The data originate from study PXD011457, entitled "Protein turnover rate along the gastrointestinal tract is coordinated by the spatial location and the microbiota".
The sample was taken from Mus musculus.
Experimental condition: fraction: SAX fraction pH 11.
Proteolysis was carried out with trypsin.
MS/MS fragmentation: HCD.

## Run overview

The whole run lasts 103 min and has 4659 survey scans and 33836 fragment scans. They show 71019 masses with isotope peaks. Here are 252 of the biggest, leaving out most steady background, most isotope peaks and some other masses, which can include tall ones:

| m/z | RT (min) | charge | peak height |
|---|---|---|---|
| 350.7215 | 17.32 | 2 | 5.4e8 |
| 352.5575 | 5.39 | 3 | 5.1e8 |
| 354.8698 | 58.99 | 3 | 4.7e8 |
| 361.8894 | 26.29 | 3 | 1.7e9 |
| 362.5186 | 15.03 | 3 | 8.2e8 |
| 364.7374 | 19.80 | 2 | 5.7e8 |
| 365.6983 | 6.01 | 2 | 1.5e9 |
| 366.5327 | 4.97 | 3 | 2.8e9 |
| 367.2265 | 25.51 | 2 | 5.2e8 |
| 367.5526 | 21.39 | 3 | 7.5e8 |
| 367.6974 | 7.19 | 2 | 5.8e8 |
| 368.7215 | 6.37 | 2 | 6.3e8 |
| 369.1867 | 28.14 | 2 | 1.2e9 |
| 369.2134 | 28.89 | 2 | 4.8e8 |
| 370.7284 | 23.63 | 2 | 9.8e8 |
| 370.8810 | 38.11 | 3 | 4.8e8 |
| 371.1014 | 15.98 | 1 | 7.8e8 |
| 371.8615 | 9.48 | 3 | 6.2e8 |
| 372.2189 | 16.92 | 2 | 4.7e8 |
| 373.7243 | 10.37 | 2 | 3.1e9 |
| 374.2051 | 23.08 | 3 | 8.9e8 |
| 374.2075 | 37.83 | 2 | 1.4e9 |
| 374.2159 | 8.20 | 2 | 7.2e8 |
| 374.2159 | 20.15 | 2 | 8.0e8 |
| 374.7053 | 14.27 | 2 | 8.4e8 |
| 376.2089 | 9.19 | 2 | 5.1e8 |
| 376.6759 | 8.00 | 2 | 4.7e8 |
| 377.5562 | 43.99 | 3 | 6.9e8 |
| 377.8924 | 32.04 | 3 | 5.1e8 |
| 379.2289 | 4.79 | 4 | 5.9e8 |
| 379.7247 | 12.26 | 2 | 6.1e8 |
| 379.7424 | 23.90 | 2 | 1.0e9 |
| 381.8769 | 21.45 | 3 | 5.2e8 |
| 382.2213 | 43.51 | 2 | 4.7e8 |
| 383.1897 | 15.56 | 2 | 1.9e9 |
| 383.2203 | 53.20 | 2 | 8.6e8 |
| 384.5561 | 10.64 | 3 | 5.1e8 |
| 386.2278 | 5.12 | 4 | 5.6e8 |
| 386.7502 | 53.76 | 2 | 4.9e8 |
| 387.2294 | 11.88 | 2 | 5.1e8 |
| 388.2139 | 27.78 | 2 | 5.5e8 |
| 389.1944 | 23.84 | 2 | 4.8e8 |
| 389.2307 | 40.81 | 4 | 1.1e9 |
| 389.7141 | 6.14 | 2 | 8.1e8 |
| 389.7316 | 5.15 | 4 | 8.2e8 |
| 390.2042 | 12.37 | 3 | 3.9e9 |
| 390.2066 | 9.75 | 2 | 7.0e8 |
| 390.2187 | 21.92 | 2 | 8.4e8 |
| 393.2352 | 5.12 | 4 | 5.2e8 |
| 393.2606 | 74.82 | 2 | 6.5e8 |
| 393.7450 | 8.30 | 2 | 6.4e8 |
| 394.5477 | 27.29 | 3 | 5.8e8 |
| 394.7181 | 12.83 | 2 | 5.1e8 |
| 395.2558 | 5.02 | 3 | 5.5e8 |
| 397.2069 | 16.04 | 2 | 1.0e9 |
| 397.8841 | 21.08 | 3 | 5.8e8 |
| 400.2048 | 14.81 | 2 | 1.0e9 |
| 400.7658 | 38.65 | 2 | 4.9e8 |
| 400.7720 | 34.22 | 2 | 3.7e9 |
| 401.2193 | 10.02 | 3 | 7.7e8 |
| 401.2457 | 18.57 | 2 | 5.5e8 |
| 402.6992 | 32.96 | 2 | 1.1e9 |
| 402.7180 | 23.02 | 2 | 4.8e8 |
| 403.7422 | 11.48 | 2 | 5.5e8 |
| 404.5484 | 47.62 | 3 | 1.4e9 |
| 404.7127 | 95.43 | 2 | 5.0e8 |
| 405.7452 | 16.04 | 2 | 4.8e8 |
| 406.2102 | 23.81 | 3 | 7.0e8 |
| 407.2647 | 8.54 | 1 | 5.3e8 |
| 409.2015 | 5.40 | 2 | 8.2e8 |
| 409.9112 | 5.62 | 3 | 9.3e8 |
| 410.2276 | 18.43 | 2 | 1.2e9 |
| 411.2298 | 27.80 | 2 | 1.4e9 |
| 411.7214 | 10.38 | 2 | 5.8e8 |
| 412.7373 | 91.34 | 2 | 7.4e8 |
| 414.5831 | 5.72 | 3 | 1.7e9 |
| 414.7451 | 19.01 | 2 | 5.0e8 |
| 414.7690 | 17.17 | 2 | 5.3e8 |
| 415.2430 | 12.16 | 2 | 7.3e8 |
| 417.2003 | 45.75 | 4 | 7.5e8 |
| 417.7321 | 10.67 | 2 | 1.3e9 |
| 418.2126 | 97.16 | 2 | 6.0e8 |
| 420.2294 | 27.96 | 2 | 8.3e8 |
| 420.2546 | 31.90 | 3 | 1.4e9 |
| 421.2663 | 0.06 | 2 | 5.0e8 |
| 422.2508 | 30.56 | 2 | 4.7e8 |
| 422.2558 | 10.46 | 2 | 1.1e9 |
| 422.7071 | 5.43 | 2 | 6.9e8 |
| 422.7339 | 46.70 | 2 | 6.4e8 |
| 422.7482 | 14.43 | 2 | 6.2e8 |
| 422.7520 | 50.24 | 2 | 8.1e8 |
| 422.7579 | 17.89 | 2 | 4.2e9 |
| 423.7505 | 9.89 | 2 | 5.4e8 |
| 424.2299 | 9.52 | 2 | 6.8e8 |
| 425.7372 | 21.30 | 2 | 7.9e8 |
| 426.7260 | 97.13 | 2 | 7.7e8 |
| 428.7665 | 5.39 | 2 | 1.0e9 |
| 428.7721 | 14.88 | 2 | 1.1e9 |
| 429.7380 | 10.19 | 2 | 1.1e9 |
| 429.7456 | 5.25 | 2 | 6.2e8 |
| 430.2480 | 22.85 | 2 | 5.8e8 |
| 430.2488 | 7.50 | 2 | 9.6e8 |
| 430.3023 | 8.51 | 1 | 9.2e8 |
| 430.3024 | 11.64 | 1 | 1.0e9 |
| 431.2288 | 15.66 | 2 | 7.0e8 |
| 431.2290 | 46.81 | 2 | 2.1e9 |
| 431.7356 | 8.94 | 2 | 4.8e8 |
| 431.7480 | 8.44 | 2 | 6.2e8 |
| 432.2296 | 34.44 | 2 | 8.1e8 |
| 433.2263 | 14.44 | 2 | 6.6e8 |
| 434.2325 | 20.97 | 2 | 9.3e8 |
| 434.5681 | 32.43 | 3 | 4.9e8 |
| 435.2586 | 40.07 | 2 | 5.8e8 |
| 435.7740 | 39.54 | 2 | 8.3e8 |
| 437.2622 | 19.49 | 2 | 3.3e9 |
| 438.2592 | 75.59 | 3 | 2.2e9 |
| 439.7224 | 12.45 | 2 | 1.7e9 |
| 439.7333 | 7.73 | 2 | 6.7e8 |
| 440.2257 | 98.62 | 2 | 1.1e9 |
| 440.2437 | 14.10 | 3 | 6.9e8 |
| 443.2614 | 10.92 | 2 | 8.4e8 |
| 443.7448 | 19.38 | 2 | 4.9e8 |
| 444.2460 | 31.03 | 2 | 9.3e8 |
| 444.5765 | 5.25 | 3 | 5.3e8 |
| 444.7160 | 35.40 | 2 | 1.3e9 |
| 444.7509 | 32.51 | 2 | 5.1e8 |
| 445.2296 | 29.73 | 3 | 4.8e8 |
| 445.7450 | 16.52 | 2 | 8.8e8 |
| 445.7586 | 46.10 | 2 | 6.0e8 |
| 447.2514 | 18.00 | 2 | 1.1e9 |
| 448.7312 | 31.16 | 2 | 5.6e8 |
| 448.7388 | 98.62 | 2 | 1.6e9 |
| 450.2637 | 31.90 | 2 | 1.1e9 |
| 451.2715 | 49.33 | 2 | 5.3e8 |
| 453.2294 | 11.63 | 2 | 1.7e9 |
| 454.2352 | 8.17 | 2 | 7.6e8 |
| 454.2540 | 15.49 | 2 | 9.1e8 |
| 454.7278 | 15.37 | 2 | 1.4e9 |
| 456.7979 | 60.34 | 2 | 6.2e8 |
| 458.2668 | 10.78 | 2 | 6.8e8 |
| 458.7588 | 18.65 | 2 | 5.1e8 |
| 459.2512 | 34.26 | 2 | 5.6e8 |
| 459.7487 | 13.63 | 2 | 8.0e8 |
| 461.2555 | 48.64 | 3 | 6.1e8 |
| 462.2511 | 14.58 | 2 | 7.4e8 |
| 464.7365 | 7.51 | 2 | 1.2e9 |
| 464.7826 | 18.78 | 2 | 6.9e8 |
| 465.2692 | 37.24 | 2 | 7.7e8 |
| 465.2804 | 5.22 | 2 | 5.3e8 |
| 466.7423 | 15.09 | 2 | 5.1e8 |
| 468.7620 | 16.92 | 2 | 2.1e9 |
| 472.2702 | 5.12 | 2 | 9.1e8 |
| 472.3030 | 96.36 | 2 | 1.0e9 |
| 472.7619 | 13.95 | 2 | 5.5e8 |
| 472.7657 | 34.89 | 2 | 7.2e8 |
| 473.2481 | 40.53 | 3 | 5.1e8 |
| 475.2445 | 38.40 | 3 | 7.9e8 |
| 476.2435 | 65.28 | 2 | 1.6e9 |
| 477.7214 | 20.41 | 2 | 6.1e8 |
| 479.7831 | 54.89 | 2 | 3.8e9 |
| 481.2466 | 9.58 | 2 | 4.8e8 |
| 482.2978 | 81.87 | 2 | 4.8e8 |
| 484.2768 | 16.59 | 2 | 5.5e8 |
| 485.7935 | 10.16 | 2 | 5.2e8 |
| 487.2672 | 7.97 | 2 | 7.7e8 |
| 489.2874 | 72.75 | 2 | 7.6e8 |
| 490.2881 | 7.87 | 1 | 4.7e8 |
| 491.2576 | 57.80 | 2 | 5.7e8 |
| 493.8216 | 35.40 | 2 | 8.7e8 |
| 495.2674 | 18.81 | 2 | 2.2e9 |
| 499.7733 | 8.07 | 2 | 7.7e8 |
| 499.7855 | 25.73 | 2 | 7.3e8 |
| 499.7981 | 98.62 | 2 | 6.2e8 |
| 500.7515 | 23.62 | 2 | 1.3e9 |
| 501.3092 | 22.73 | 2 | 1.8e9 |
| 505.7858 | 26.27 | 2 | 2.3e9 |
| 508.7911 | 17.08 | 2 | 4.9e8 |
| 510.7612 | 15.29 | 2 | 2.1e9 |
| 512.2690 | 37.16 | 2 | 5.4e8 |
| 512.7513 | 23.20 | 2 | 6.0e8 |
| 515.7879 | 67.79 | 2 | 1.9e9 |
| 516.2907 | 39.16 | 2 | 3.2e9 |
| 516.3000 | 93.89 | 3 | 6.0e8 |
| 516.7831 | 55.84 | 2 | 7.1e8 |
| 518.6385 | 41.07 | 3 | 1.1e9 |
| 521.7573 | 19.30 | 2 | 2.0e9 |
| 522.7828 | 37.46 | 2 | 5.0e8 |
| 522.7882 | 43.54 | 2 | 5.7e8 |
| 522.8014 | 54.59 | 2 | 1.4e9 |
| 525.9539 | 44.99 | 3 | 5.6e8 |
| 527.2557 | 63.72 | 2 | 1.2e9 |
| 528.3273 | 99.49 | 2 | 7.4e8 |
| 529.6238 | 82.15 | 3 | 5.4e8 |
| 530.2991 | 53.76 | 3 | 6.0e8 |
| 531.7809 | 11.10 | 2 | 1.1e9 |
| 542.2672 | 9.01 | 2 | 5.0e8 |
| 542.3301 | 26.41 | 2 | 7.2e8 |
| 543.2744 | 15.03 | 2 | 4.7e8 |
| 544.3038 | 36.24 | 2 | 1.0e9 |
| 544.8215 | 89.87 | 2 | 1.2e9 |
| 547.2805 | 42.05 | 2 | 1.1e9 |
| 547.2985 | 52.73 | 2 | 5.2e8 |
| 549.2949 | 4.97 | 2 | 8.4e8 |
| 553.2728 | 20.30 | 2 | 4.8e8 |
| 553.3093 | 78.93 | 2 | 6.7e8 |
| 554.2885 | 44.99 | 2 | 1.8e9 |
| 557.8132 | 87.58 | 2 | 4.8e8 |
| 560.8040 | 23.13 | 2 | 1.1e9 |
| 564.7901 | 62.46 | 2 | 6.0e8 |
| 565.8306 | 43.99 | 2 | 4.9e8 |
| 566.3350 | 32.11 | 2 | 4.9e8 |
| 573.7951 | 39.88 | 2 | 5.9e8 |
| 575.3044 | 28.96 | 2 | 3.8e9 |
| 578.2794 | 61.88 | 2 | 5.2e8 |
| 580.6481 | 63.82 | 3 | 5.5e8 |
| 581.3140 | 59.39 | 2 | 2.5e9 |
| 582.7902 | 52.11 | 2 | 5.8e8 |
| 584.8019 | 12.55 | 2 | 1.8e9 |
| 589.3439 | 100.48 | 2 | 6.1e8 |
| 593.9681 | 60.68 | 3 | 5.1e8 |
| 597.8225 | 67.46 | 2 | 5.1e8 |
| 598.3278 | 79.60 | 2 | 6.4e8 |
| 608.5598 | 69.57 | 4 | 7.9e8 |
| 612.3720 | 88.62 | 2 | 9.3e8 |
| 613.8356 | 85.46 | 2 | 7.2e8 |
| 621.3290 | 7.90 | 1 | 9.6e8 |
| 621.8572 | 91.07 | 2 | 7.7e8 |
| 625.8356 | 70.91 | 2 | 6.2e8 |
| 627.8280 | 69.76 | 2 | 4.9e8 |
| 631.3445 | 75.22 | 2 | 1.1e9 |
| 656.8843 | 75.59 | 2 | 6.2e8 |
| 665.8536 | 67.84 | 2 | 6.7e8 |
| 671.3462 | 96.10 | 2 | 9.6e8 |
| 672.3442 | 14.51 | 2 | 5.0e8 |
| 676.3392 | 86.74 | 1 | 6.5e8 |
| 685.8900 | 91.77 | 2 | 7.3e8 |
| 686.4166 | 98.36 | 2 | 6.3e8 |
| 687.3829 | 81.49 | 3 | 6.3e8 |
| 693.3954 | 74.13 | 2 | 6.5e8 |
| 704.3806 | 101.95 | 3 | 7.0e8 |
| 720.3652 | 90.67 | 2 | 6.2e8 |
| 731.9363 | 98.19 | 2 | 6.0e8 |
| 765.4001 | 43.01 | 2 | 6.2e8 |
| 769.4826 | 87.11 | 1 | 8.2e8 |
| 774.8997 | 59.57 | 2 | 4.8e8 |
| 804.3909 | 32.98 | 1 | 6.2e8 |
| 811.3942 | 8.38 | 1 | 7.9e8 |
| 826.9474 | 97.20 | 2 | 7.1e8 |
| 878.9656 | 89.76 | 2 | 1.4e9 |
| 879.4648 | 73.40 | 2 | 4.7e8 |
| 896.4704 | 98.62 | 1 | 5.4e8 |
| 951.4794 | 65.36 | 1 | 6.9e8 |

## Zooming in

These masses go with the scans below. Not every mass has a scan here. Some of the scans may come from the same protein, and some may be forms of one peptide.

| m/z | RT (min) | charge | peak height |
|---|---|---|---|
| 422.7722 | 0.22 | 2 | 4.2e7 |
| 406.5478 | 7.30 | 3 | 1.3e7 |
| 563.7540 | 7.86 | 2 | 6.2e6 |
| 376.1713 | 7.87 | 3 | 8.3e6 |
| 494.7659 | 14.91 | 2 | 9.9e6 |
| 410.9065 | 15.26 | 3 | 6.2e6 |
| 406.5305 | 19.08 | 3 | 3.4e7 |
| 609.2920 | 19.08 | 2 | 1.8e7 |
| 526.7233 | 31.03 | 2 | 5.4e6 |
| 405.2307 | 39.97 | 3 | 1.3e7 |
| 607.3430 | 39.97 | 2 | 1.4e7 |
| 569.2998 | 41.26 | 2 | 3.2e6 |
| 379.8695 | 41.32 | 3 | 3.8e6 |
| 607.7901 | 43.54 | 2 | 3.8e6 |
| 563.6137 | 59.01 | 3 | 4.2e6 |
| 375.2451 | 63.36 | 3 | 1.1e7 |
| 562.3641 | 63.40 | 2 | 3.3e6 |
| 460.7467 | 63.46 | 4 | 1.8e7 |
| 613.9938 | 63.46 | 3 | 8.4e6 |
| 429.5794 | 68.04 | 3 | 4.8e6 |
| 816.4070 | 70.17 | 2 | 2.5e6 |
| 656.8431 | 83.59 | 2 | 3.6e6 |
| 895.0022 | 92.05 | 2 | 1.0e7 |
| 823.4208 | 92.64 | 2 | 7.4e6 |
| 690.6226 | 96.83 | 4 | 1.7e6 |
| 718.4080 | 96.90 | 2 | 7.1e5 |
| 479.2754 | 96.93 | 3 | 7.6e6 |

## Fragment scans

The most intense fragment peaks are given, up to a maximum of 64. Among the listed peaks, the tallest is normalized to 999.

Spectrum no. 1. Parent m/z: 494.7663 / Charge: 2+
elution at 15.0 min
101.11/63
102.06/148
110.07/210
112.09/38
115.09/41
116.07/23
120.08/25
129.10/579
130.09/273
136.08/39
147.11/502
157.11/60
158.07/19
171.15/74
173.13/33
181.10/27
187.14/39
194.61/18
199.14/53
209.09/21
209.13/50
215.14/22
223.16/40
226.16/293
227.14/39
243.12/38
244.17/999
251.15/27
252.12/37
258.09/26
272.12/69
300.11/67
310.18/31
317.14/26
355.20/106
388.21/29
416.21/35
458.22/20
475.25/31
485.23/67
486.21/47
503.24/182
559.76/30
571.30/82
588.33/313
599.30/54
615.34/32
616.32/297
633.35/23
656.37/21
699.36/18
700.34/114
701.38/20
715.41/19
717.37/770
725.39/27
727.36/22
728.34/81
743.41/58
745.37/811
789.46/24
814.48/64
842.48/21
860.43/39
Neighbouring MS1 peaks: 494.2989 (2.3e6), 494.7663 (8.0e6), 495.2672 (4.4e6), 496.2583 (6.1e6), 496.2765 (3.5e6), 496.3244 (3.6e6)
Matched peaks: 147.11 (y1 +K) | 244.17 (y2 +P) | 317.14 (b2 +RC(cam)) | 416.21 (b3 +V) | 503.24 (b4 +S) | 252.12 (b4²⁺) | 616.32 (b5 +L) | 745.37 (b6 +E) | 129.10 (y1-H2O) | 130.09 (y1-NH3) | 226.16 (y2-H2O) | 227.14 (y2-NH3) | 355.20 (y3-H2O) | 300.11 (b2-NH3) | 485.23 (b4-H2O) | 486.21 (b4-NH3) | 243.12 (b4-H2O²⁺) | 599.30 (b5-NH3) | 727.36 (b6-H2O) | 728.34 (b6-NH3) | 388.21 (a3) | 475.25 (a4) | 588.33 (a5) | 717.37 (a6) | 101.11 (immonium K) | 102.06 (immonium E) | 112.09 (immonium R-NH3)
Matches:
#1 RC(cam)VSLEPK - very strong

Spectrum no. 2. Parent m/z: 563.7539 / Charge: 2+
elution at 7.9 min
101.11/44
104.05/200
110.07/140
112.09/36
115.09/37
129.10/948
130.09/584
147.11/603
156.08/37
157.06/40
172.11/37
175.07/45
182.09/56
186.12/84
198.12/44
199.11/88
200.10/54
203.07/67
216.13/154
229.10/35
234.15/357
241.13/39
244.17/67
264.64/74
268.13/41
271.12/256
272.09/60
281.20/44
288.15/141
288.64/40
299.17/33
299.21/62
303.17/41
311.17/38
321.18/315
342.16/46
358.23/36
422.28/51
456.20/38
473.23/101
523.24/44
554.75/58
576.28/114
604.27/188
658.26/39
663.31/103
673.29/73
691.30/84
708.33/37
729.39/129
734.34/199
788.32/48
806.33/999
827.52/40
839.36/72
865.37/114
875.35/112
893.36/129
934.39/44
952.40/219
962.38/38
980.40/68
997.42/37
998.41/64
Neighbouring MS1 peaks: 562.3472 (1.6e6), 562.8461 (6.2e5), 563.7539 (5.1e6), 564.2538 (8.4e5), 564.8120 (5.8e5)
Matched peaks: 147.11 (y1 +K) | 234.15 (y2 +S) | 321.18 (y3 +S) | 523.24 (y5 +SD) | 839.36 (y9) | 288.15 (b2 +MR) | 473.23 (b5 +AGG) | 604.27 (b6 +M) | 691.30 (b7 +S) | 806.33 (b8 +D) | 893.36 (b9 +S) | 980.40 (b10 +S) | 129.10 (y1-H2O) | 130.09 (y1-NH3) | 216.13 (y2-H2O) | 303.17 (y3-H2O) | 271.12 (b2-NH3) | 342.16 (b3-NH3) | 456.20 (b5-NH3) | 673.29 (b7-H2O) | 788.32 (b8-H2O) | 875.35 (b9-H2O) | 962.38 (b10-H2O) | 576.28 (a6) | 663.31 (a7) | 865.37 (a9) | 952.40 (a10) | 554.75 (precursor-H2O²⁺) | 157.06 (internal SS-H2O) | 175.07 (internal SS) | 203.07 (internal SD) | 101.11 (immonium K) | 104.05 (immonium M) | 112.09 (immonium R-NH3)
Matches:
#1 MRAGGMSDSSK - very strong

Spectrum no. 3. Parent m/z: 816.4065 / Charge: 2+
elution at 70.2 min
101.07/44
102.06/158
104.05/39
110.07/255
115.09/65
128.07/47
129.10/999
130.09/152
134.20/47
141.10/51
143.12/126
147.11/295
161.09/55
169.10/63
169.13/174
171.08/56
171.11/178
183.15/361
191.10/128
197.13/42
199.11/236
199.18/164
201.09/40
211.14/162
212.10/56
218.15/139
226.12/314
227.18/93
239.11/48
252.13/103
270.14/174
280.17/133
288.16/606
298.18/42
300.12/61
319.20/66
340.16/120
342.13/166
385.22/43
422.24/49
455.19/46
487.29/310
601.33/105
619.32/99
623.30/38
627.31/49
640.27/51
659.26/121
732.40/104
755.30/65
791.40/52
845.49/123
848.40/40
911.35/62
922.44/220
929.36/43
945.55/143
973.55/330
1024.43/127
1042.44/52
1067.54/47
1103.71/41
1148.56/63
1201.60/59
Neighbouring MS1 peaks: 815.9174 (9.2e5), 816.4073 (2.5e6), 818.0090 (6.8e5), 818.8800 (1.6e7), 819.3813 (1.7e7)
Matched peaks: 659.26 (y6) | 171.11 (b2 +AV) | 619.32 (b5 +EYR) | 732.40 (b6 +L) | 845.49 (b7 +I) | 973.55 (b8 +Q) | 143.12 (a2) | 945.55 (a8) | 101.07 (immonium Q) | 102.06 (immonium E)
Matches:
#1 AVEYRLIQPNQDGE - strong

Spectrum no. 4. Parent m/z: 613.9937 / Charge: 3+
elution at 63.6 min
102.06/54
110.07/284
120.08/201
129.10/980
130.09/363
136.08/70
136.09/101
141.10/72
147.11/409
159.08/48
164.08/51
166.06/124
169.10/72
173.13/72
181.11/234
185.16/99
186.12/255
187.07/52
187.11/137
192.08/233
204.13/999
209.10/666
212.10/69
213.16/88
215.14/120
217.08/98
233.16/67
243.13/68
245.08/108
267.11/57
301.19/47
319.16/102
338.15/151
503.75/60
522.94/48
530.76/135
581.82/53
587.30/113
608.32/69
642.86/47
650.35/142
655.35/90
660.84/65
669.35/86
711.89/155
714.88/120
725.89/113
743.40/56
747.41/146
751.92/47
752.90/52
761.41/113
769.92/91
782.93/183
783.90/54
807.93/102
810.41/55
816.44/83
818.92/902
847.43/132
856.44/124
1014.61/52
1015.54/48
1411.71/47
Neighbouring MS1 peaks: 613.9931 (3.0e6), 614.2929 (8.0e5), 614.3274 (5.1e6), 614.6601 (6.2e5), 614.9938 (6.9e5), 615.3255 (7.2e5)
Matched peaks: 147.11 (y1 +K) | 204.13 (y2 +G) | 319.16 (y3 +D) | 650.35 (y6 +FLA) | 751.92 (y14²⁺) | 816.44 (y15²⁺ +E) | 209.10 (b2 +AH) | 338.15 (b3 +E) | 503.75 (b9²⁺) | 669.35 (b12²⁺ +AIF) | 725.89 (b13²⁺ +L) | 761.41 (b14²⁺ +A) | 818.92 (b15²⁺ +D) | 847.43 (b16²⁺ +G) | 129.10 (y1-H2O) | 130.09 (y1-NH3) | 186.12 (y2-H2O) | 187.11 (y2-NH3) | 743.40 (y14-NH3²⁺) | 807.93 (y15-NH3²⁺) | 530.76 (b10-NH3²⁺) | 587.30 (b11-NH3²⁺) | 660.84 (b12-NH3²⁺) | 752.90 (b14-NH3²⁺) | 810.41 (b15-NH3²⁺) | 181.11 (a2) | 608.32 (precursor-NH3³⁺) | 159.08 (internal EG-CO) | 187.07 (internal EG) | 267.11 (internal HE) | 102.06 (immonium E) | 110.07 (immonium H) | 120.08 (immonium F)
Matches:
#1 AHEGARPMRAIFLADGK - very strong

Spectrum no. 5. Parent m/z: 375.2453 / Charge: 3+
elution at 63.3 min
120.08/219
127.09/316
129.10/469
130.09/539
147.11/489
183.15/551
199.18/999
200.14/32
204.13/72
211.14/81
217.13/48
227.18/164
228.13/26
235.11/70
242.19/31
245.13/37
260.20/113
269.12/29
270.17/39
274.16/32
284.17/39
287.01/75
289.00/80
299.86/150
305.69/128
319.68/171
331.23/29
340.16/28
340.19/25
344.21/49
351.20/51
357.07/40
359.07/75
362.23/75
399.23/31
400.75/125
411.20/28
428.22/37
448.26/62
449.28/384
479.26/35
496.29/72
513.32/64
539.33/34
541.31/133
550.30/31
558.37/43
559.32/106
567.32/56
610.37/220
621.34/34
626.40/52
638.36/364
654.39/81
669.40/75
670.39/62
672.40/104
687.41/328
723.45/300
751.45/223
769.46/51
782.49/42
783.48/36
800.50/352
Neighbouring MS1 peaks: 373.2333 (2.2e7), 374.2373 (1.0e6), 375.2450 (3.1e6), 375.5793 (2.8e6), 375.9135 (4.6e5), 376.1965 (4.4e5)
Matched peaks: 147.11 (y1 +K) | 260.20 (y2 +L) | 331.23 (y3 +A) | 558.37 (y5 +RA) | 687.41 (y6 +E) | 344.21 (y6²⁺) | 800.50 (y7 +I) | 400.75 (y7²⁺) | 449.28 (y8²⁺ +P) | 299.86 (y8³⁺) | 227.18 (b2 +LL) | 129.10 (y1-H2O) | 130.09 (y1-NH3) | 242.19 (y2-H2O) | 669.40 (y6-H2O) | 670.39 (y6-NH3) | 782.49 (y7-H2O) | 783.48 (y7-NH3) | 199.18 (a2) | 183.15 (internal LP-CO) | 211.14 (internal LP) | 340.19 (internal PIE) | 399.23 (internal IER) | 428.22 (internal ERAA) | 496.29 (internal PIER) | 567.32 (internal PIERA) | 638.36 (internal PIERAA)
Matches:
#1 LLPIERAALK - very strong

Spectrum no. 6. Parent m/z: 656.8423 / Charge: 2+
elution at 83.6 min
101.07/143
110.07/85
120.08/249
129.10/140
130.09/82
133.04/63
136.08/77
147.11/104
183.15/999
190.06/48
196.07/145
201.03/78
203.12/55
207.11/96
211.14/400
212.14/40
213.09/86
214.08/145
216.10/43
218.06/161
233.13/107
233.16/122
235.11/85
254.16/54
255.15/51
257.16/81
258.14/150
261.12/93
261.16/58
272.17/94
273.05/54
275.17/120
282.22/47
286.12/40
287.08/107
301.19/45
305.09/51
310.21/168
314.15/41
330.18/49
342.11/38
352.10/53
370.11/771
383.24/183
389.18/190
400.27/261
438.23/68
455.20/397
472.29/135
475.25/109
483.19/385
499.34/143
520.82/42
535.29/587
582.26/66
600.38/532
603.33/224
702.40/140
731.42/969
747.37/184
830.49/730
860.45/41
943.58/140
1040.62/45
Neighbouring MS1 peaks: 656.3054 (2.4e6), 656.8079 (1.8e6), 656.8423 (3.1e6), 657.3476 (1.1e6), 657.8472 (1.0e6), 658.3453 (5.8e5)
Matched peaks: 147.11 (y1 +K) | 400.27 (y3 +PR) | 499.34 (y4 +V) | 600.38 (y5 +T) | 731.42 (y6 +M) | 830.49 (y7 +V) | 943.58 (y8 +I) | 472.29 (y8²⁺) | 1040.62 (y9 +P) | 520.82 (y9²⁺) | 273.05 (b2 +C(pyrocam)E) | 370.11 (b3 +P) | 483.19 (b4 +I) | 582.26 (b5 +V) | 129.10 (y1-H2O) | 130.09 (y1-NH3) | 383.24 (y3-NH3) | 352.10 (b3-H2O) | 342.11 (a3) | 455.20 (a4) | 183.15 (internal PI-CO) | 211.14 (internal PI) | 254.16 (internal PR) | 310.21 (internal PIV)
Matches:
#1 C(pyrocam)EPIVMTVPRK - moderate

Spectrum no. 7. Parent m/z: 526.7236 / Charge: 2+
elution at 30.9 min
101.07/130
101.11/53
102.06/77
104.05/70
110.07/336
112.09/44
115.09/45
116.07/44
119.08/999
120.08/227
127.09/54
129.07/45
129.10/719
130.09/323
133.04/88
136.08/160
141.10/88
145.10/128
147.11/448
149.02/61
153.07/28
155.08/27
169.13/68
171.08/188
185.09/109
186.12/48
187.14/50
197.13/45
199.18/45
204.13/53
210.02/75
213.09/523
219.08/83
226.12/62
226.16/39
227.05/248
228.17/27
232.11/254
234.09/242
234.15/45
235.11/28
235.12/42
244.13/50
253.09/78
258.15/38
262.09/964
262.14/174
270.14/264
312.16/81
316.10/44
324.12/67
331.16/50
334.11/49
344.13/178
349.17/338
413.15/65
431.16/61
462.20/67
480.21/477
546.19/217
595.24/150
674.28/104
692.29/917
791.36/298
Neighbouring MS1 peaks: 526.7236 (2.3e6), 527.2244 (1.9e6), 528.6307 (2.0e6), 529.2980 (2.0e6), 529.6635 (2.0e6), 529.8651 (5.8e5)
Matched peaks: 147.11 (y1 +K) | 262.14 (y2 +D) | 349.17 (y3 +S) | 480.21 (y4 +M) | 595.24 (y5 +D) | 692.29 (y6 +P) | 791.36 (y7 +V) | 262.09 (b2 +TC(cam)) | 129.10 (y1-H2O) | 130.09 (y1-NH3) | 244.13 (y2-H2O) | 331.16 (y3-H2O) | 462.20 (y4-H2O) | 674.28 (y6-H2O) | 234.09 (a2) | 169.13 (internal VP-CO) | 185.09 (internal PD-CO) | 197.13 (internal VP) | 213.09 (internal PD) | 219.08 (internal MS) | 312.16 (internal VPD) | 316.10 (internal DMS-H2O) | 334.11 (internal DMS) | 344.13 (internal PDM) | 431.16 (internal PDMS) | 546.19 (internal PDMSD) | 101.11 (immonium K) | 104.05 (immonium M) | 133.04 (immonium C(cam))
Matches:
#1 TC(cam)VPDMSDK - very strong

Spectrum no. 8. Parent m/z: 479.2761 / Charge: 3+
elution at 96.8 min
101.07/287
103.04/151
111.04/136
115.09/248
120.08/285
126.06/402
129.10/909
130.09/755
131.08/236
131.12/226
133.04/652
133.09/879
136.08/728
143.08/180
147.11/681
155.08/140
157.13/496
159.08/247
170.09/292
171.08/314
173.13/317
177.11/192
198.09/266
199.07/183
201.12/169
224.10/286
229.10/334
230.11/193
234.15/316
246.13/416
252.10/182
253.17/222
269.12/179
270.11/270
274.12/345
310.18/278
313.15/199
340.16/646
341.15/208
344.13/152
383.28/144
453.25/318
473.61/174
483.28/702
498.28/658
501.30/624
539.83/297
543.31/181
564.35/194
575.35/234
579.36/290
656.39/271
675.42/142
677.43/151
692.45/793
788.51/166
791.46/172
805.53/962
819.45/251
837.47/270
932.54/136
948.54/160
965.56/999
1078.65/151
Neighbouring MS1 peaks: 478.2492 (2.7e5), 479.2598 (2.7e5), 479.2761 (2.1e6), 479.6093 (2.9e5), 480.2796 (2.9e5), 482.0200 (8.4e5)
Matched peaks: 147.11 (y1 +K) | 310.18 (y2 +Y) | 579.36 (y4 +RL) | 692.45 (y5 +L) | 805.53 (y6 +L) | 965.56 (y7 +C(cam)) | 483.28 (y7²⁺) | 1078.65 (y8 +L) | 539.83 (y8²⁺) | 575.35 (y9²⁺ +A) | 129.10 (y1-H2O) | 130.09 (y1-NH3) | 675.42 (y5-NH3) | 788.51 (y6-NH3) | 948.54 (y7-NH3) | 198.09 (b2-H2O) | 199.07 (b2-NH3) | 269.12 (b3-H2O) | 270.11 (b3-NH3) | 340.16 (b4-H2O) | 341.15 (b4-NH3) | 453.25 (b5-H2O) | 498.28 (b9-H2O²⁺) | 101.07 (a1) | 115.09 (internal AA-CO) | 131.08 (internal SA-CO) | 143.08 (internal AA) | 159.08 (internal SA) | 230.11 (internal SAA) | 246.13 (internal LC(cam)-CO) | 274.12 (internal LC(cam)) | 383.28 (internal LLR) | 543.31 (internal C(cam)LLR) | 133.04 (immonium C(cam)) | 136.08 (immonium Y)
Matches:
#1 QSAALC(cam)LLRLYK - very strong

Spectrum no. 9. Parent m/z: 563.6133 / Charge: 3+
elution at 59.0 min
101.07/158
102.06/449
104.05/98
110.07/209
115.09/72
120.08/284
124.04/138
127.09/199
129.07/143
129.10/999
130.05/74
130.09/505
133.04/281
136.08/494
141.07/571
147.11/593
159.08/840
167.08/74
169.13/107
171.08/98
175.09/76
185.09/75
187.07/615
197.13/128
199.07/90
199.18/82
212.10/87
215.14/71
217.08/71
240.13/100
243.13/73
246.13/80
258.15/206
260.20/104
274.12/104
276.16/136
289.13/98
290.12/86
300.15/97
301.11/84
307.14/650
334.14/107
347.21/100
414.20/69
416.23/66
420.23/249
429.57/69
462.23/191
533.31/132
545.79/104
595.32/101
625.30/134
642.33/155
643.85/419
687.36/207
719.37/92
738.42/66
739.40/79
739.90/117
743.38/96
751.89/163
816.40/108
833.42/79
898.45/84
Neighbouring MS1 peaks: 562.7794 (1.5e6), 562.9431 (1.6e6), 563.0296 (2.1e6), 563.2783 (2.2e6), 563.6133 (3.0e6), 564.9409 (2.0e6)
Matched peaks: 147.11 (y1 +K) | 276.16 (y2 +E) | 833.42 (y8) | 545.79 (y10²⁺ +TR) | 595.32 (y11²⁺ +V) | 643.85 (y12²⁺ +P) | 687.36 (y13²⁺ +S) | 751.89 (y14²⁺ +E) | 816.40 (y15²⁺ +E) | 187.07 (b2 +GE) | 129.10 (y1-H2O) | 130.09 (y1-NH3) | 258.15 (y2-H2O) | 159.08 (a2) | 102.06 (immonium E) | 133.04 (immonium C(cam))
Matches:
#1 GEESPVTRAAAAC(cam)LEK - very strong

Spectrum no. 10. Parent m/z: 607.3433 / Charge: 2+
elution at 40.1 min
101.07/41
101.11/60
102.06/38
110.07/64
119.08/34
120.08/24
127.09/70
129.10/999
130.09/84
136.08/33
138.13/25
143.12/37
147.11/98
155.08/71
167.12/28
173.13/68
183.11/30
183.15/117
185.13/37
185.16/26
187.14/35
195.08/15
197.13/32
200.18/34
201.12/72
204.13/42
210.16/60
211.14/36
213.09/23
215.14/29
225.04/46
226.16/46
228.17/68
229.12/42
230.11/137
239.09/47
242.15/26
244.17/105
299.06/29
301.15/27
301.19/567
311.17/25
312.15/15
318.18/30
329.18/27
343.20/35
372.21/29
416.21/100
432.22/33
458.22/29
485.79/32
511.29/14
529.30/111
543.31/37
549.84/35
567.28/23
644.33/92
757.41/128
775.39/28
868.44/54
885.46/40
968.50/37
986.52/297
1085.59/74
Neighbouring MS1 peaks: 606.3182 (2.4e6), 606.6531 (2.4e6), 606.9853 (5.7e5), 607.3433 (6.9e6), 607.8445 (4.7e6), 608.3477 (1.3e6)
Matched peaks: 147.11 (y1 +K) | 244.17 (y2 +P) | 301.19 (y3 +G) | 416.21 (y4 +D) | 529.30 (y5 +L) | 644.33 (y6 +D) | 757.41 (y7 +L) | 885.46 (y8 +Q) | 986.52 (y9 +T) | 1085.59 (y10 +V) | 228.17 (b2 +KV) | 343.20 (b6²⁺) | 129.10 (y1-H2O) | 130.09 (y1-NH3) | 226.16 (y2-H2O) | 511.29 (y5-H2O) | 868.44 (y8-NH3) | 968.50 (y9-H2O) | 210.16 (b2-H2O) | 211.14 (b2-NH3) | 101.11 (a1) | 200.18 (a2) | 127.09 (internal GP-CO) | 155.08 (internal GP) | 173.13 (internal VT-CO) | 183.11 (internal VT-H2O) | 201.12 (internal VT) | 229.12 (internal LD) | 230.11 (internal TQ) | 242.15 (internal QL) | 311.17 (internal VTQ-H2O) | 329.18 (internal VTQ) | 458.22 (internal TQLD) | 101.07 (immonium Q)
Matches:
#1 KVTQLDLDGPK - very strong

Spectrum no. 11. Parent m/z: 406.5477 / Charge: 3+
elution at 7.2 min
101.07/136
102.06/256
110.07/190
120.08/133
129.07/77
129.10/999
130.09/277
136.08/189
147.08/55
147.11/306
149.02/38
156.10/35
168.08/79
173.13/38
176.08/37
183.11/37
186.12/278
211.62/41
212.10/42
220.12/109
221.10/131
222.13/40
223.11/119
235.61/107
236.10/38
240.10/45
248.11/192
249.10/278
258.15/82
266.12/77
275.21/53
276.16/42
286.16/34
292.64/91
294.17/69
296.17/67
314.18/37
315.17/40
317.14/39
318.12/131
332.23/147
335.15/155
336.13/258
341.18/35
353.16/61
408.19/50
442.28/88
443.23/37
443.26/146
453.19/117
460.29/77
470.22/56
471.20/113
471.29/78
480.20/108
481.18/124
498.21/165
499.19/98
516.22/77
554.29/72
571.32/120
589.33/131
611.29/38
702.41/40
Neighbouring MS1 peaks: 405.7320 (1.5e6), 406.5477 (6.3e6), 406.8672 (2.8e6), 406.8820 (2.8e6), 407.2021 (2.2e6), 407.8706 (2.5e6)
Matched peaks: 147.11 (y1 +K) | 275.21 (y2 +K) | 332.23 (y3 +G) | 460.29 (y4 +Q) | 589.33 (y5 +E) | 702.41 (y6 +I) | 266.12 (b2 +QH) | 353.16 (b3 +S) | 516.22 (b4 +Y) | 129.10 (y1-H2O) | 130.09 (y1-NH3) | 442.28 (y4-H2O) | 443.26 (y4-NH3) | 222.13 (y4-NH3²⁺) | 571.32 (y5-H2O) | 286.16 (y5-H2O²⁺) | 248.11 (b2-H2O) | 249.10 (b2-NH3) | 335.15 (b3-H2O) | 336.13 (b3-NH3) | 168.08 (b3-H2O²⁺) | 498.21 (b4-H2O) | 499.19 (b4-NH3) | 611.29 (b5-H2O) | 101.07 (a1) | 186.12 (internal GK) | 314.18 (internal QGK) | 443.23 (internal EQGK) | 102.06 (immonium E) | 110.07 (immonium H) | 136.08 (immonium Y)
Matches:
#1 QHSYIEQGKK - very strong

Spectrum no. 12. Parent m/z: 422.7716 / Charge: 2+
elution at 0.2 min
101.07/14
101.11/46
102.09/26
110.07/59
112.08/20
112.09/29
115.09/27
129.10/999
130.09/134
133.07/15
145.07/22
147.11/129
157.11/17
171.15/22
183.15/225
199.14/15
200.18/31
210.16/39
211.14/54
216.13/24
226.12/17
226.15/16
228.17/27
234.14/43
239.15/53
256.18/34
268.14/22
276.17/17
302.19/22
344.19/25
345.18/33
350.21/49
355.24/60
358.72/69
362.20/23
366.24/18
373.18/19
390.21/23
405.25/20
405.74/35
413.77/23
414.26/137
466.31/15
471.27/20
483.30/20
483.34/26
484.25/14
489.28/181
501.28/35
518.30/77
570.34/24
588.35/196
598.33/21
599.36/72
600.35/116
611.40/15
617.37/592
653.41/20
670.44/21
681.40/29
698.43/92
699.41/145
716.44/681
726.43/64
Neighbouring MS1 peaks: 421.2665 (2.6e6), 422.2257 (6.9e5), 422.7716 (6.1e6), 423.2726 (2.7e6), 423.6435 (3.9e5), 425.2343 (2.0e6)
Matched peaks: 147.11 (y1 +K) | 234.14 (y2 +S) | 362.20 (y3 +Q) | 518.30 (y4 +R) | 617.37 (y5 +V) | 716.44 (y6 +V) | 358.72 (y6²⁺) | 228.17 (b2 +KV) | 483.34 (b4 +VR) | 611.40 (b5 +Q) | 698.43 (b6 +S) | 129.10 (y1-H2O) | 130.09 (y1-NH3) | 216.13 (y2-H2O) | 344.19 (y3-H2O) | 345.18 (y3-NH3) | 501.28 (y4-NH3) | 599.36 (y5-H2O) | 600.35 (y5-NH3) | 699.41 (y6-NH3) | 350.21 (y6-NH3²⁺) | 210.16 (b2-H2O) | 211.14 (b2-NH3) | 466.31 (b4-NH3) | 681.40 (b6-NH3) | 101.11 (a1) | 200.18 (a2) | 670.44 (a6) | 413.77 (precursor-H2O²⁺) | 414.26 (precursor-NH3²⁺) | 171.15 (internal VV-CO) | 199.14 (internal VV) | 256.18 (internal VR) | 355.24 (internal VVR) | 471.27 (internal VRQS) | 483.30 (internal VVRQ) | 101.07 (immonium Q) | 112.09 (immonium R-NH3)
Matches:
#1 KVVRQSK - very strong

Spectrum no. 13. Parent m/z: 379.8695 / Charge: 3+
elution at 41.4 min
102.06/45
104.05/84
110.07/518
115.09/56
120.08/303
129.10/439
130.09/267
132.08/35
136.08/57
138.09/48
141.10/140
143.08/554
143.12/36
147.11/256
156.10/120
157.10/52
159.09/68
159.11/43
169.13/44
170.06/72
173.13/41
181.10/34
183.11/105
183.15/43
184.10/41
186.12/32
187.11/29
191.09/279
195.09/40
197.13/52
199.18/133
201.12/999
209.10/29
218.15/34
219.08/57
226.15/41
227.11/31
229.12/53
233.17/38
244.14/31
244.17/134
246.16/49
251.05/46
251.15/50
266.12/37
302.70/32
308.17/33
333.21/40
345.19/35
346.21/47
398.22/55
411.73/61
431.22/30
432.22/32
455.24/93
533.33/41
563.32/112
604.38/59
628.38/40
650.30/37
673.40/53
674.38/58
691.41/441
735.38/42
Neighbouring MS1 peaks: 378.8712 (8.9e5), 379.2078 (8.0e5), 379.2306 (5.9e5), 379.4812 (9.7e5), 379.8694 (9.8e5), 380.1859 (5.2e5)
Matched peaks: 147.11 (y1 +K) | 604.38 (y5) | 691.41 (y6 +S) | 346.21 (y6²⁺) | 411.73 (y7²⁺ +M) | 455.24 (y8²⁺ +S) | 229.12 (b2 +DL) | 129.10 (y1-H2O) | 130.09 (y1-NH3) | 673.40 (y6-H2O) | 674.38 (y6-NH3) | 201.12 (a2) | 345.19 (internal STR) | 432.22 (internal STRS) | 104.05 (immonium M)
Matches:
#1 DLSMSTRSLK - very strong

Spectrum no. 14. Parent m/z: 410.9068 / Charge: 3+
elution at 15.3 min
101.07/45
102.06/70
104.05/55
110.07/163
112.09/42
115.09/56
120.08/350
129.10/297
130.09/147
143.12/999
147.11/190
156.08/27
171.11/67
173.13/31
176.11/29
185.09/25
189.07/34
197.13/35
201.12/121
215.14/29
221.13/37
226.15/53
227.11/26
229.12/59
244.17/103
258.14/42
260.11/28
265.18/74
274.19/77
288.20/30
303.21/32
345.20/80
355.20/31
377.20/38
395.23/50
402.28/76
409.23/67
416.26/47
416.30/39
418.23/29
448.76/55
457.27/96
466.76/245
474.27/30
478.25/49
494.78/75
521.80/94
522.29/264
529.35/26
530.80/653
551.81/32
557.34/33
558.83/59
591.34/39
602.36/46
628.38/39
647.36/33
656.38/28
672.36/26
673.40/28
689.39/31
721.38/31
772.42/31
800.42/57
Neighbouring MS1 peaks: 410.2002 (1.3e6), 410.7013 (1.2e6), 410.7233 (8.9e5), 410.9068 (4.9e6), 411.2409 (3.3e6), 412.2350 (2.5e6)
Matched peaks: 147.11 (y1 +K) | 244.17 (y2 +P) | 656.38 (y5 +QRQ) | 457.27 (y7²⁺ +TR) | 530.80 (y8²⁺ +F) | 171.11 (b2 +GI) | 129.10 (y1-H2O) | 130.09 (y1-NH3) | 226.15 (y2-H2O) | 355.20 (y3-NH3) | 448.76 (y7-NH3²⁺) | 521.80 (y8-H2O²⁺) | 522.29 (y8-NH3²⁺) | 143.12 (a2) | 101.07 (immonium Q) | 112.09 (immonium R-NH3) | 120.08 (immonium F)
Matches:
#1 GIFTRQRQPK - very strong

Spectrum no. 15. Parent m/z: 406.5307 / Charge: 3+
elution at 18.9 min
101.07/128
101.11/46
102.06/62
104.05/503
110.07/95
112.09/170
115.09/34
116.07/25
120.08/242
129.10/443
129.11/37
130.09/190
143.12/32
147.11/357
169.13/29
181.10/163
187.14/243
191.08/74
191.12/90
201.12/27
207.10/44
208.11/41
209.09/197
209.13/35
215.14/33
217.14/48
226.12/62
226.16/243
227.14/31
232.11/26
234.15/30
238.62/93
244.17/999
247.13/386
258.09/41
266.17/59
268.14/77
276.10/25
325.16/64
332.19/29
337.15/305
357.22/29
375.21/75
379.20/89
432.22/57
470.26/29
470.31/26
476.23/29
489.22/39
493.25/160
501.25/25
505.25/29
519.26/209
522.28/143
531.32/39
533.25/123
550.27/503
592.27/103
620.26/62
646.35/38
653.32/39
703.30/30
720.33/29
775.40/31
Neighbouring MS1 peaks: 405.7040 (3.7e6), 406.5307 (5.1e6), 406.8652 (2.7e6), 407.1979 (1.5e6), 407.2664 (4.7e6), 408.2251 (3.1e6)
Matched peaks: 147.11 (y1 +K) | 244.17 (y2 +P) | 375.21 (y3 +M) | 519.26 (y5 +GS) | 432.22 (y8²⁺ +RGM) | 129.10 (y1-H2O) | 130.09 (y1-NH3) | 226.16 (y2-H2O) | 227.14 (y2-NH3) | 501.25 (y5-H2O) | 209.09 (b2-H2O) | 337.15 (b3-H2O) | 493.25 (b4-H2O) | 247.13 (b4-H2O²⁺) | 550.27 (b5-H2O) | 102.06 (a1) | 226.12 (internal PQ) | 258.09 (internal MGS-H2O) | 276.10 (internal MGS) | 101.07 (immonium Q) | 101.11 (immonium K) | 104.05 (immonium M) | 112.09 (immonium R-NH3) | 129.11 (immonium R)
Matches:
#1 EPQRGMGSMPK - very strong

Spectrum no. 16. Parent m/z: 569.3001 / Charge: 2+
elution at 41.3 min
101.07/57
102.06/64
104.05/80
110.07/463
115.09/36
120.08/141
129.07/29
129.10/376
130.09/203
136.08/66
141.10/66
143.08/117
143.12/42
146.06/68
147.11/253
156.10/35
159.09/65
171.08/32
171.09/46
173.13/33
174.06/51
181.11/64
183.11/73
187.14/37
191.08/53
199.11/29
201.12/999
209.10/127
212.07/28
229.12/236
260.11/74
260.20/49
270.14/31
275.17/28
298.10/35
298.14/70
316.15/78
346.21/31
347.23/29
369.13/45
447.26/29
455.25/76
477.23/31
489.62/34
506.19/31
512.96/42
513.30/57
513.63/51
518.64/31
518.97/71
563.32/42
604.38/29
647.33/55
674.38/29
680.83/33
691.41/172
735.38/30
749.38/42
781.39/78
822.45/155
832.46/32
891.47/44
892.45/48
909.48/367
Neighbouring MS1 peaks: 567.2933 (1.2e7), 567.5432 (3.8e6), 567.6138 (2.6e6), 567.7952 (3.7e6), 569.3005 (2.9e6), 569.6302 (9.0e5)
The same neutral mass as scan 13, in a different charge state and at about the same time. Recurring here: that scan's b2, y1, y5, y6, y6²⁺ and y8²⁺.
Matched peaks: 147.11 (y1 +K) | 260.20 (y2 +L) | 347.23 (y3 +S) | 604.38 (y5 +TR) | 691.41 (y6 +S) | 346.21 (y6²⁺) | 822.45 (y7 +M) | 909.48 (y8 +S) | 455.25 (y8²⁺) | 229.12 (b2 +DL) | 316.15 (b3 +S) | 129.10 (y1-H2O) | 130.09 (y1-NH3) | 674.38 (y6-NH3) | 891.47 (y8-H2O) | 892.45 (y8-NH3) | 298.14 (b3-H2O) | 201.12 (a2) | 104.05 (immonium M)
Matches:
#1 DLSMSTRSLK - very strong

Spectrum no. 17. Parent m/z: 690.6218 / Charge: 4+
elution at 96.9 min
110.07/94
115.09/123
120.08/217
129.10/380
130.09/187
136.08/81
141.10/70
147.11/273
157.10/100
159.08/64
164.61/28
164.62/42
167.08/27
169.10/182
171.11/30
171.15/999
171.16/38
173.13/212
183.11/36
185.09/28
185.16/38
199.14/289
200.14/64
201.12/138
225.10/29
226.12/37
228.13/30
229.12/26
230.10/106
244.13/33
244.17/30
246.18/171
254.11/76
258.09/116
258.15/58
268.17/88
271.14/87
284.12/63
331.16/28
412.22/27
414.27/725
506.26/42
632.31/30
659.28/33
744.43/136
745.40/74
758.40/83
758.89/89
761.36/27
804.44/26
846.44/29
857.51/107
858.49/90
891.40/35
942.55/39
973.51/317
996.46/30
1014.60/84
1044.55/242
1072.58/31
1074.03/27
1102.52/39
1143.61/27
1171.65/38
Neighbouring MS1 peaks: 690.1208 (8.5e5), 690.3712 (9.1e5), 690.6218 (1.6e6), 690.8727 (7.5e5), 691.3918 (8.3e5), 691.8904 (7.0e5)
Matched peaks: 147.11 (y1 +K) | 246.18 (y2 +V) | 414.27 (y4 +PA) | 744.43 (y7 +SKD) | 857.51 (y8 +I) | 758.40 (y15²⁺) | 199.14 (b2 +VV) | 1171.65 (b11) | 129.10 (y1-H2O) | 130.09 (y1-NH3) | 171.15 (a2) | 141.10 (internal AP-CO) | 157.10 (internal VG) | 159.08 (internal GT) | 169.10 (internal AP) | 171.11 (internal AV) | 173.13 (internal IS-CO) | 183.11 (internal IS-H2O) | 201.12 (internal IS) | 229.12 (internal LD) | 230.10 (internal PC(cam)-CO) | 244.13 (internal KD) | 258.09 (internal PC(cam)) | 258.15 (internal TGV) | 268.17 (internal PAV) | 284.12 (internal DAP) | 331.16 (internal SKD) | 412.22 (internal KDPA) | 120.08 (immonium F) | 758.89 (y15²⁺ M+1)
Matches:
#1 VVGGFDRVLLDAPC(cam)SGTGVISKDPAVK selected as M+2 - strong

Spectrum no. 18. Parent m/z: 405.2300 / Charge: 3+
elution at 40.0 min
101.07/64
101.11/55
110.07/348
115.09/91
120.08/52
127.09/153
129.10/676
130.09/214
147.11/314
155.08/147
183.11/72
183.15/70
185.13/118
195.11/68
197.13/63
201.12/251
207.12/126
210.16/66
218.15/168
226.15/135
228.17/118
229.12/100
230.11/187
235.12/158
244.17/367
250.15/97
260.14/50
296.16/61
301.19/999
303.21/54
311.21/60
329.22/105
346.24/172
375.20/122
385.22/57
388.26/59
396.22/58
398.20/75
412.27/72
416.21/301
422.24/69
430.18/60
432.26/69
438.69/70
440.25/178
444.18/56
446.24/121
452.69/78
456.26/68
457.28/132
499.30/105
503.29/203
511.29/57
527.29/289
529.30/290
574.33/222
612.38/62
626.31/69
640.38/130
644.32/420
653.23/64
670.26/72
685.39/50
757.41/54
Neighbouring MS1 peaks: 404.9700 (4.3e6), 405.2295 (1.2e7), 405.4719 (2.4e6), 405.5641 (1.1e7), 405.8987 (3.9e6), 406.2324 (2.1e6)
Same neutral mass as scan 10, at another charge and at about the same time. Shared peaks include scan 10's b2, y1, y2, y3, y4, y5, y6 and y7.
Matched peaks: 147.11 (y1 +K) | 244.17 (y2 +P) | 301.19 (y3 +G) | 416.21 (y4 +D) | 529.30 (y5 +L) | 644.32 (y6 +D) | 757.41 (y7 +L) | 228.17 (b2 +KV) | 329.22 (b3 +T) | 457.28 (b4 +Q) | 685.39 (b6 +LD) | 129.10 (y1-H2O) | 130.09 (y1-NH3) | 226.15 (y2-H2O) | 398.20 (y4-H2O) | 511.29 (y5-H2O) | 626.31 (y6-H2O) | 210.16 (b2-H2O) | 311.21 (b3-H2O) | 440.25 (b4-NH3) | 101.11 (a1) | 127.09 (internal GP-CO) | 155.08 (internal GP) | 183.11 (internal VT-H2O) | 201.12 (internal VT) | 230.11 (internal TQ) | 101.07 (immonium Q)
Matches:
#1 KVTQLDLDGPK - very strong
Likely co-fragmented peptide: DIRAALAAERK, 3+, precursor 405.24. Ions: 229.12 (b2) | 303.21 (y2) | 385.22 (b3) | 432.26 (y3) | 456.26 (b4) | 503.29 (y4) | 527.29 (b5) | 574.33 (y5) | 640.38 (b6)

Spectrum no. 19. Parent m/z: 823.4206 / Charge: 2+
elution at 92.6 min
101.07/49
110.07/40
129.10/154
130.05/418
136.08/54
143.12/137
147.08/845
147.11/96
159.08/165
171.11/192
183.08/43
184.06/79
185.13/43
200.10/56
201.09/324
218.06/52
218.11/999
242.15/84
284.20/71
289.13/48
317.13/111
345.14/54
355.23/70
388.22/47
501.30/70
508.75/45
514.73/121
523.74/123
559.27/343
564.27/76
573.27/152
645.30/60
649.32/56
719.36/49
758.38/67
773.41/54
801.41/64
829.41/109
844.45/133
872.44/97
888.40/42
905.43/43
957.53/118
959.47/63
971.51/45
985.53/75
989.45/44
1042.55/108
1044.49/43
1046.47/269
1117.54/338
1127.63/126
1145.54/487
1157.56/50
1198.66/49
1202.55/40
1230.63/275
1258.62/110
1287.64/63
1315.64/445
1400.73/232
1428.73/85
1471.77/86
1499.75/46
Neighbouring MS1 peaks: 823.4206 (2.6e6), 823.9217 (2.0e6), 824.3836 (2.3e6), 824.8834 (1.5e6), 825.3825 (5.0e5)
Matched peaks: 147.08 (y1 +Q) | 218.11 (y2 +A) | 388.22 (y4 +GI) | 501.30 (y5 +I) | 159.08 (b2 +TG) | 345.14 (b4 +N(deam)A) | 645.30 (b7 +GSR) | 758.38 (b8 +L) | 829.41 (b9 +A) | 989.45 (b10 +C(cam)) | 1046.47 (b11 +G) | 523.74 (b11²⁺) | 1145.54 (b12 +V) | 573.27 (b12²⁺) | 1258.62 (b13 +I) | 1315.64 (b14 +G) | 1428.73 (b15 +I) | 1499.75 (b16 +A) | 130.05 (y1-NH3) | 200.10 (y2-H2O) | 201.09 (y2-NH3) | 514.73 (b11-H2O²⁺) | 564.27 (b12-H2O²⁺) | 649.32 (b14-H2O²⁺) | 1117.54 (a12) | 1230.63 (a13) | 1400.73 (a15) | 1471.77 (a16) | 143.12 (internal IG-CO) | 171.11 (internal IG) | 185.13 (internal LA) | 218.06 (internal C(cam)G) | 242.15 (internal GIA) | 284.20 (internal IGI) | 317.13 (internal C(cam)GV) | 355.23 (internal IGIA) | 101.07 (immonium Q)
Matches:
#1 TGN(deam)AGSRLAC(cam)GVIGIAQ - very strong

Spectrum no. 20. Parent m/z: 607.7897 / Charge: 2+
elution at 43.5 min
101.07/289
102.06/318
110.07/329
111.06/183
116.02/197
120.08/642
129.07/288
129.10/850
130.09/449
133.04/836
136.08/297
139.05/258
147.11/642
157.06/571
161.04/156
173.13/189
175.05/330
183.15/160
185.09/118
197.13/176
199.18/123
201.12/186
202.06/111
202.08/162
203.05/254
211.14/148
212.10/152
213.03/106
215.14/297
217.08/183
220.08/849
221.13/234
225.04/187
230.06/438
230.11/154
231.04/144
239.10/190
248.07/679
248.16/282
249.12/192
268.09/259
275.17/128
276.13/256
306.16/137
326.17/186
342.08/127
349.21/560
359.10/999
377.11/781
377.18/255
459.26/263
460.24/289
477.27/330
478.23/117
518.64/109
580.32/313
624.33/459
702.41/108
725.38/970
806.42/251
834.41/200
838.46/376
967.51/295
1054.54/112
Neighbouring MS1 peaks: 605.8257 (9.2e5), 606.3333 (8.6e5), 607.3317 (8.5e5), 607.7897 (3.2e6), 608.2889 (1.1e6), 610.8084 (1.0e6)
Matched peaks: 147.11 (y1 +K) | 248.16 (y2 +T) | 349.21 (y3 +T) | 477.27 (y4 +Q) | 624.33 (y5 +F) | 725.38 (y6 +T) | 838.46 (y7 +I) | 967.51 (y8 +E) | 1054.54 (y9 +S) | 248.07 (b2 +C(cam)S) | 377.11 (b3 +E) | 129.10 (y1-H2O) | 130.09 (y1-NH3) | 459.26 (y4-H2O) | 460.24 (y4-NH3) | 230.06 (b2-H2O) | 359.10 (b3-H2O) | 133.04 (a1) | 220.08 (a2) | 197.13 (internal IT-H2O) | 212.10 (internal QT-H2O) | 215.14 (internal IT) | 217.08 (internal SE) | 221.13 (internal TF-CO) | 230.11 (internal QT) | 249.12 (internal TF) | 276.13 (internal FQ) | 377.18 (internal TFQ) | 478.23 (internal TFQT) | 101.07 (immonium Q) | 102.06 (immonium E) | 120.08 (immonium F)
Matches:
#1 C(cam)SEITFQTTK - very strong

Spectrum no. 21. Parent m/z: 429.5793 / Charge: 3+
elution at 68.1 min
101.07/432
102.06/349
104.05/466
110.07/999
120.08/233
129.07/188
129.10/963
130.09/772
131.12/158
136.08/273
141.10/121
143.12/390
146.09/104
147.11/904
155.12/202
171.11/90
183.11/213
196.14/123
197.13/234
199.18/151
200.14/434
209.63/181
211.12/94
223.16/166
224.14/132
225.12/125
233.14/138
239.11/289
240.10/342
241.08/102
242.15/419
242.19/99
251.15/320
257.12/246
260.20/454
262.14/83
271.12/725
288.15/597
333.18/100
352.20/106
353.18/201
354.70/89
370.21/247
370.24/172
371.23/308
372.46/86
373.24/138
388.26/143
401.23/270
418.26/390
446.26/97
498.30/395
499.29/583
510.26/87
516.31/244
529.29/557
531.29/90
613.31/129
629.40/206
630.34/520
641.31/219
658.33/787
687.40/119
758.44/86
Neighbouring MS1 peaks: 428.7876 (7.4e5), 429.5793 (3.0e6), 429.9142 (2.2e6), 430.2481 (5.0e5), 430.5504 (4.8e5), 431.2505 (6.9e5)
Matched peaks: 147.11 (y1 +K) | 260.20 (y2 +L) | 388.26 (y3 +Q) | 516.31 (y4 +Q) | 629.40 (y5 +L) | 758.44 (y6 +E) | 288.15 (b2 +MR) | 401.23 (b3 +L) | 529.29 (b4 +Q) | 658.33 (b5 +E) | 129.10 (y1-H2O) | 130.09 (y1-NH3) | 242.19 (y2-H2O) | 370.24 (y3-H2O) | 371.23 (y3-NH3) | 498.30 (y4-H2O) | 499.29 (y4-NH3) | 271.12 (b2-NH3) | 641.31 (b5-NH3) | 373.24 (a3) | 630.34 (a5) | 370.21 (internal LQQ) | 101.07 (immonium Q) | 102.06 (immonium E) | 104.05 (immonium M)
Matches:
#1 MRLQELQQLK - very strong

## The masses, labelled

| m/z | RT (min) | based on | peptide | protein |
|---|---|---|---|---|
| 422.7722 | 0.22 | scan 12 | KVVRQSK | Coro1b |
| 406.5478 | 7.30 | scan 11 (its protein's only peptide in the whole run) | QHSYIEQGKK | Ctcf (rests on one peptide) |
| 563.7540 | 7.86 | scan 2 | MRAGGMSDSSK | Gbf1 |
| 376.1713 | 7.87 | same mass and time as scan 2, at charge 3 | MRAGGMSDSSK | Gbf1 |
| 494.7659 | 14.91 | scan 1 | RC(cam)VSLEPK | Unc45a |
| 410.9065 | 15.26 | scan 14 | GIFTRQRQPK | Gusb |
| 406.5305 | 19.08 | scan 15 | EPQRGMGSMPK | Coro1b |
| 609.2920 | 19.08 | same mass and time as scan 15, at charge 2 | EPQRGMGSMPK | Coro1b |
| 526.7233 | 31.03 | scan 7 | TC(cam)VPDMSDK | Dgka |
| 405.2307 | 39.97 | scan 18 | KVTQLDLDGPK | Pdap1 |
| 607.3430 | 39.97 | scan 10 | KVTQLDLDGPK | Pdap1 |
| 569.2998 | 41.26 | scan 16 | DLSMSTRSLK | Znf330 |
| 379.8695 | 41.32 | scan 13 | DLSMSTRSLK | Znf330 |
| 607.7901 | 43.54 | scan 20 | C(cam)SEITFQTTK | Dgka |
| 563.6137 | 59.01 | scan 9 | GEESPVTRAAAAC(cam)LEK | Unc45a |
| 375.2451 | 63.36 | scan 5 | LLPIERAALK | Nop2 |
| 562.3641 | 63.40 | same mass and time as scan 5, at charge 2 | LLPIERAALK | Nop2 |
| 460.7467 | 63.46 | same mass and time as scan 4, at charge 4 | AHEGARPMRAIFLADGK | Coro1b |
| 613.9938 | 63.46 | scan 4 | AHEGARPMRAIFLADGK | Coro1b |
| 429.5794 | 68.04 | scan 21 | MRLQELQQLK | Ifi35 |
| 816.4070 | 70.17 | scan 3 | AVEYRLIQPNQDGE | Unc45a |
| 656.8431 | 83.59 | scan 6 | C(pyrocam)EPIVMTVPRK (uncertain) | Coro1b, if the peptide is right |
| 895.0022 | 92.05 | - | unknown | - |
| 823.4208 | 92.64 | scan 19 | TGN(deam)AGSRLAC(cam)GVIGIAQ | Sod1 |
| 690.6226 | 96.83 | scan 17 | VVGGFDRVLLDAPC(cam)SGTGVISKDPAVK selected as M+2 | Nop2 |
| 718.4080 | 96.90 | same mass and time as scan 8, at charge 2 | QSAALC(cam)LLRLYK | Ap2a1 |
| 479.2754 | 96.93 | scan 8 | QSAALC(cam)LLRLYK | Ap2a1 |

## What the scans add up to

- Scans 1, 3 and 9: 3 peptides of Protein unc-45 homolog A (Unc45a, Q99KD5). These scans cover residues 117-124 and 915-944 of its 944 residues.
- Scans 4, 12 and 15: 3 peptides of Coronin-1B (Coro1b, Q9WUM3). These scans cover residues 5-11, 217-233 and 314-324 of its 484 residues. Scan 6 may belong here too.
- Scans 5 and 17: 2 peptides of 28S rRNA (cytosine-C(5))-methyltransferase (Nop2, Q922K7). These scans cover residues 143-152 and 435-461 of its 793 residues.
- Scans 7 and 20: 2 peptides of Diacylglycerol kinase alpha (Dgka, O88673). These scans cover residues 639-647 and 677-686 of its 730 residues.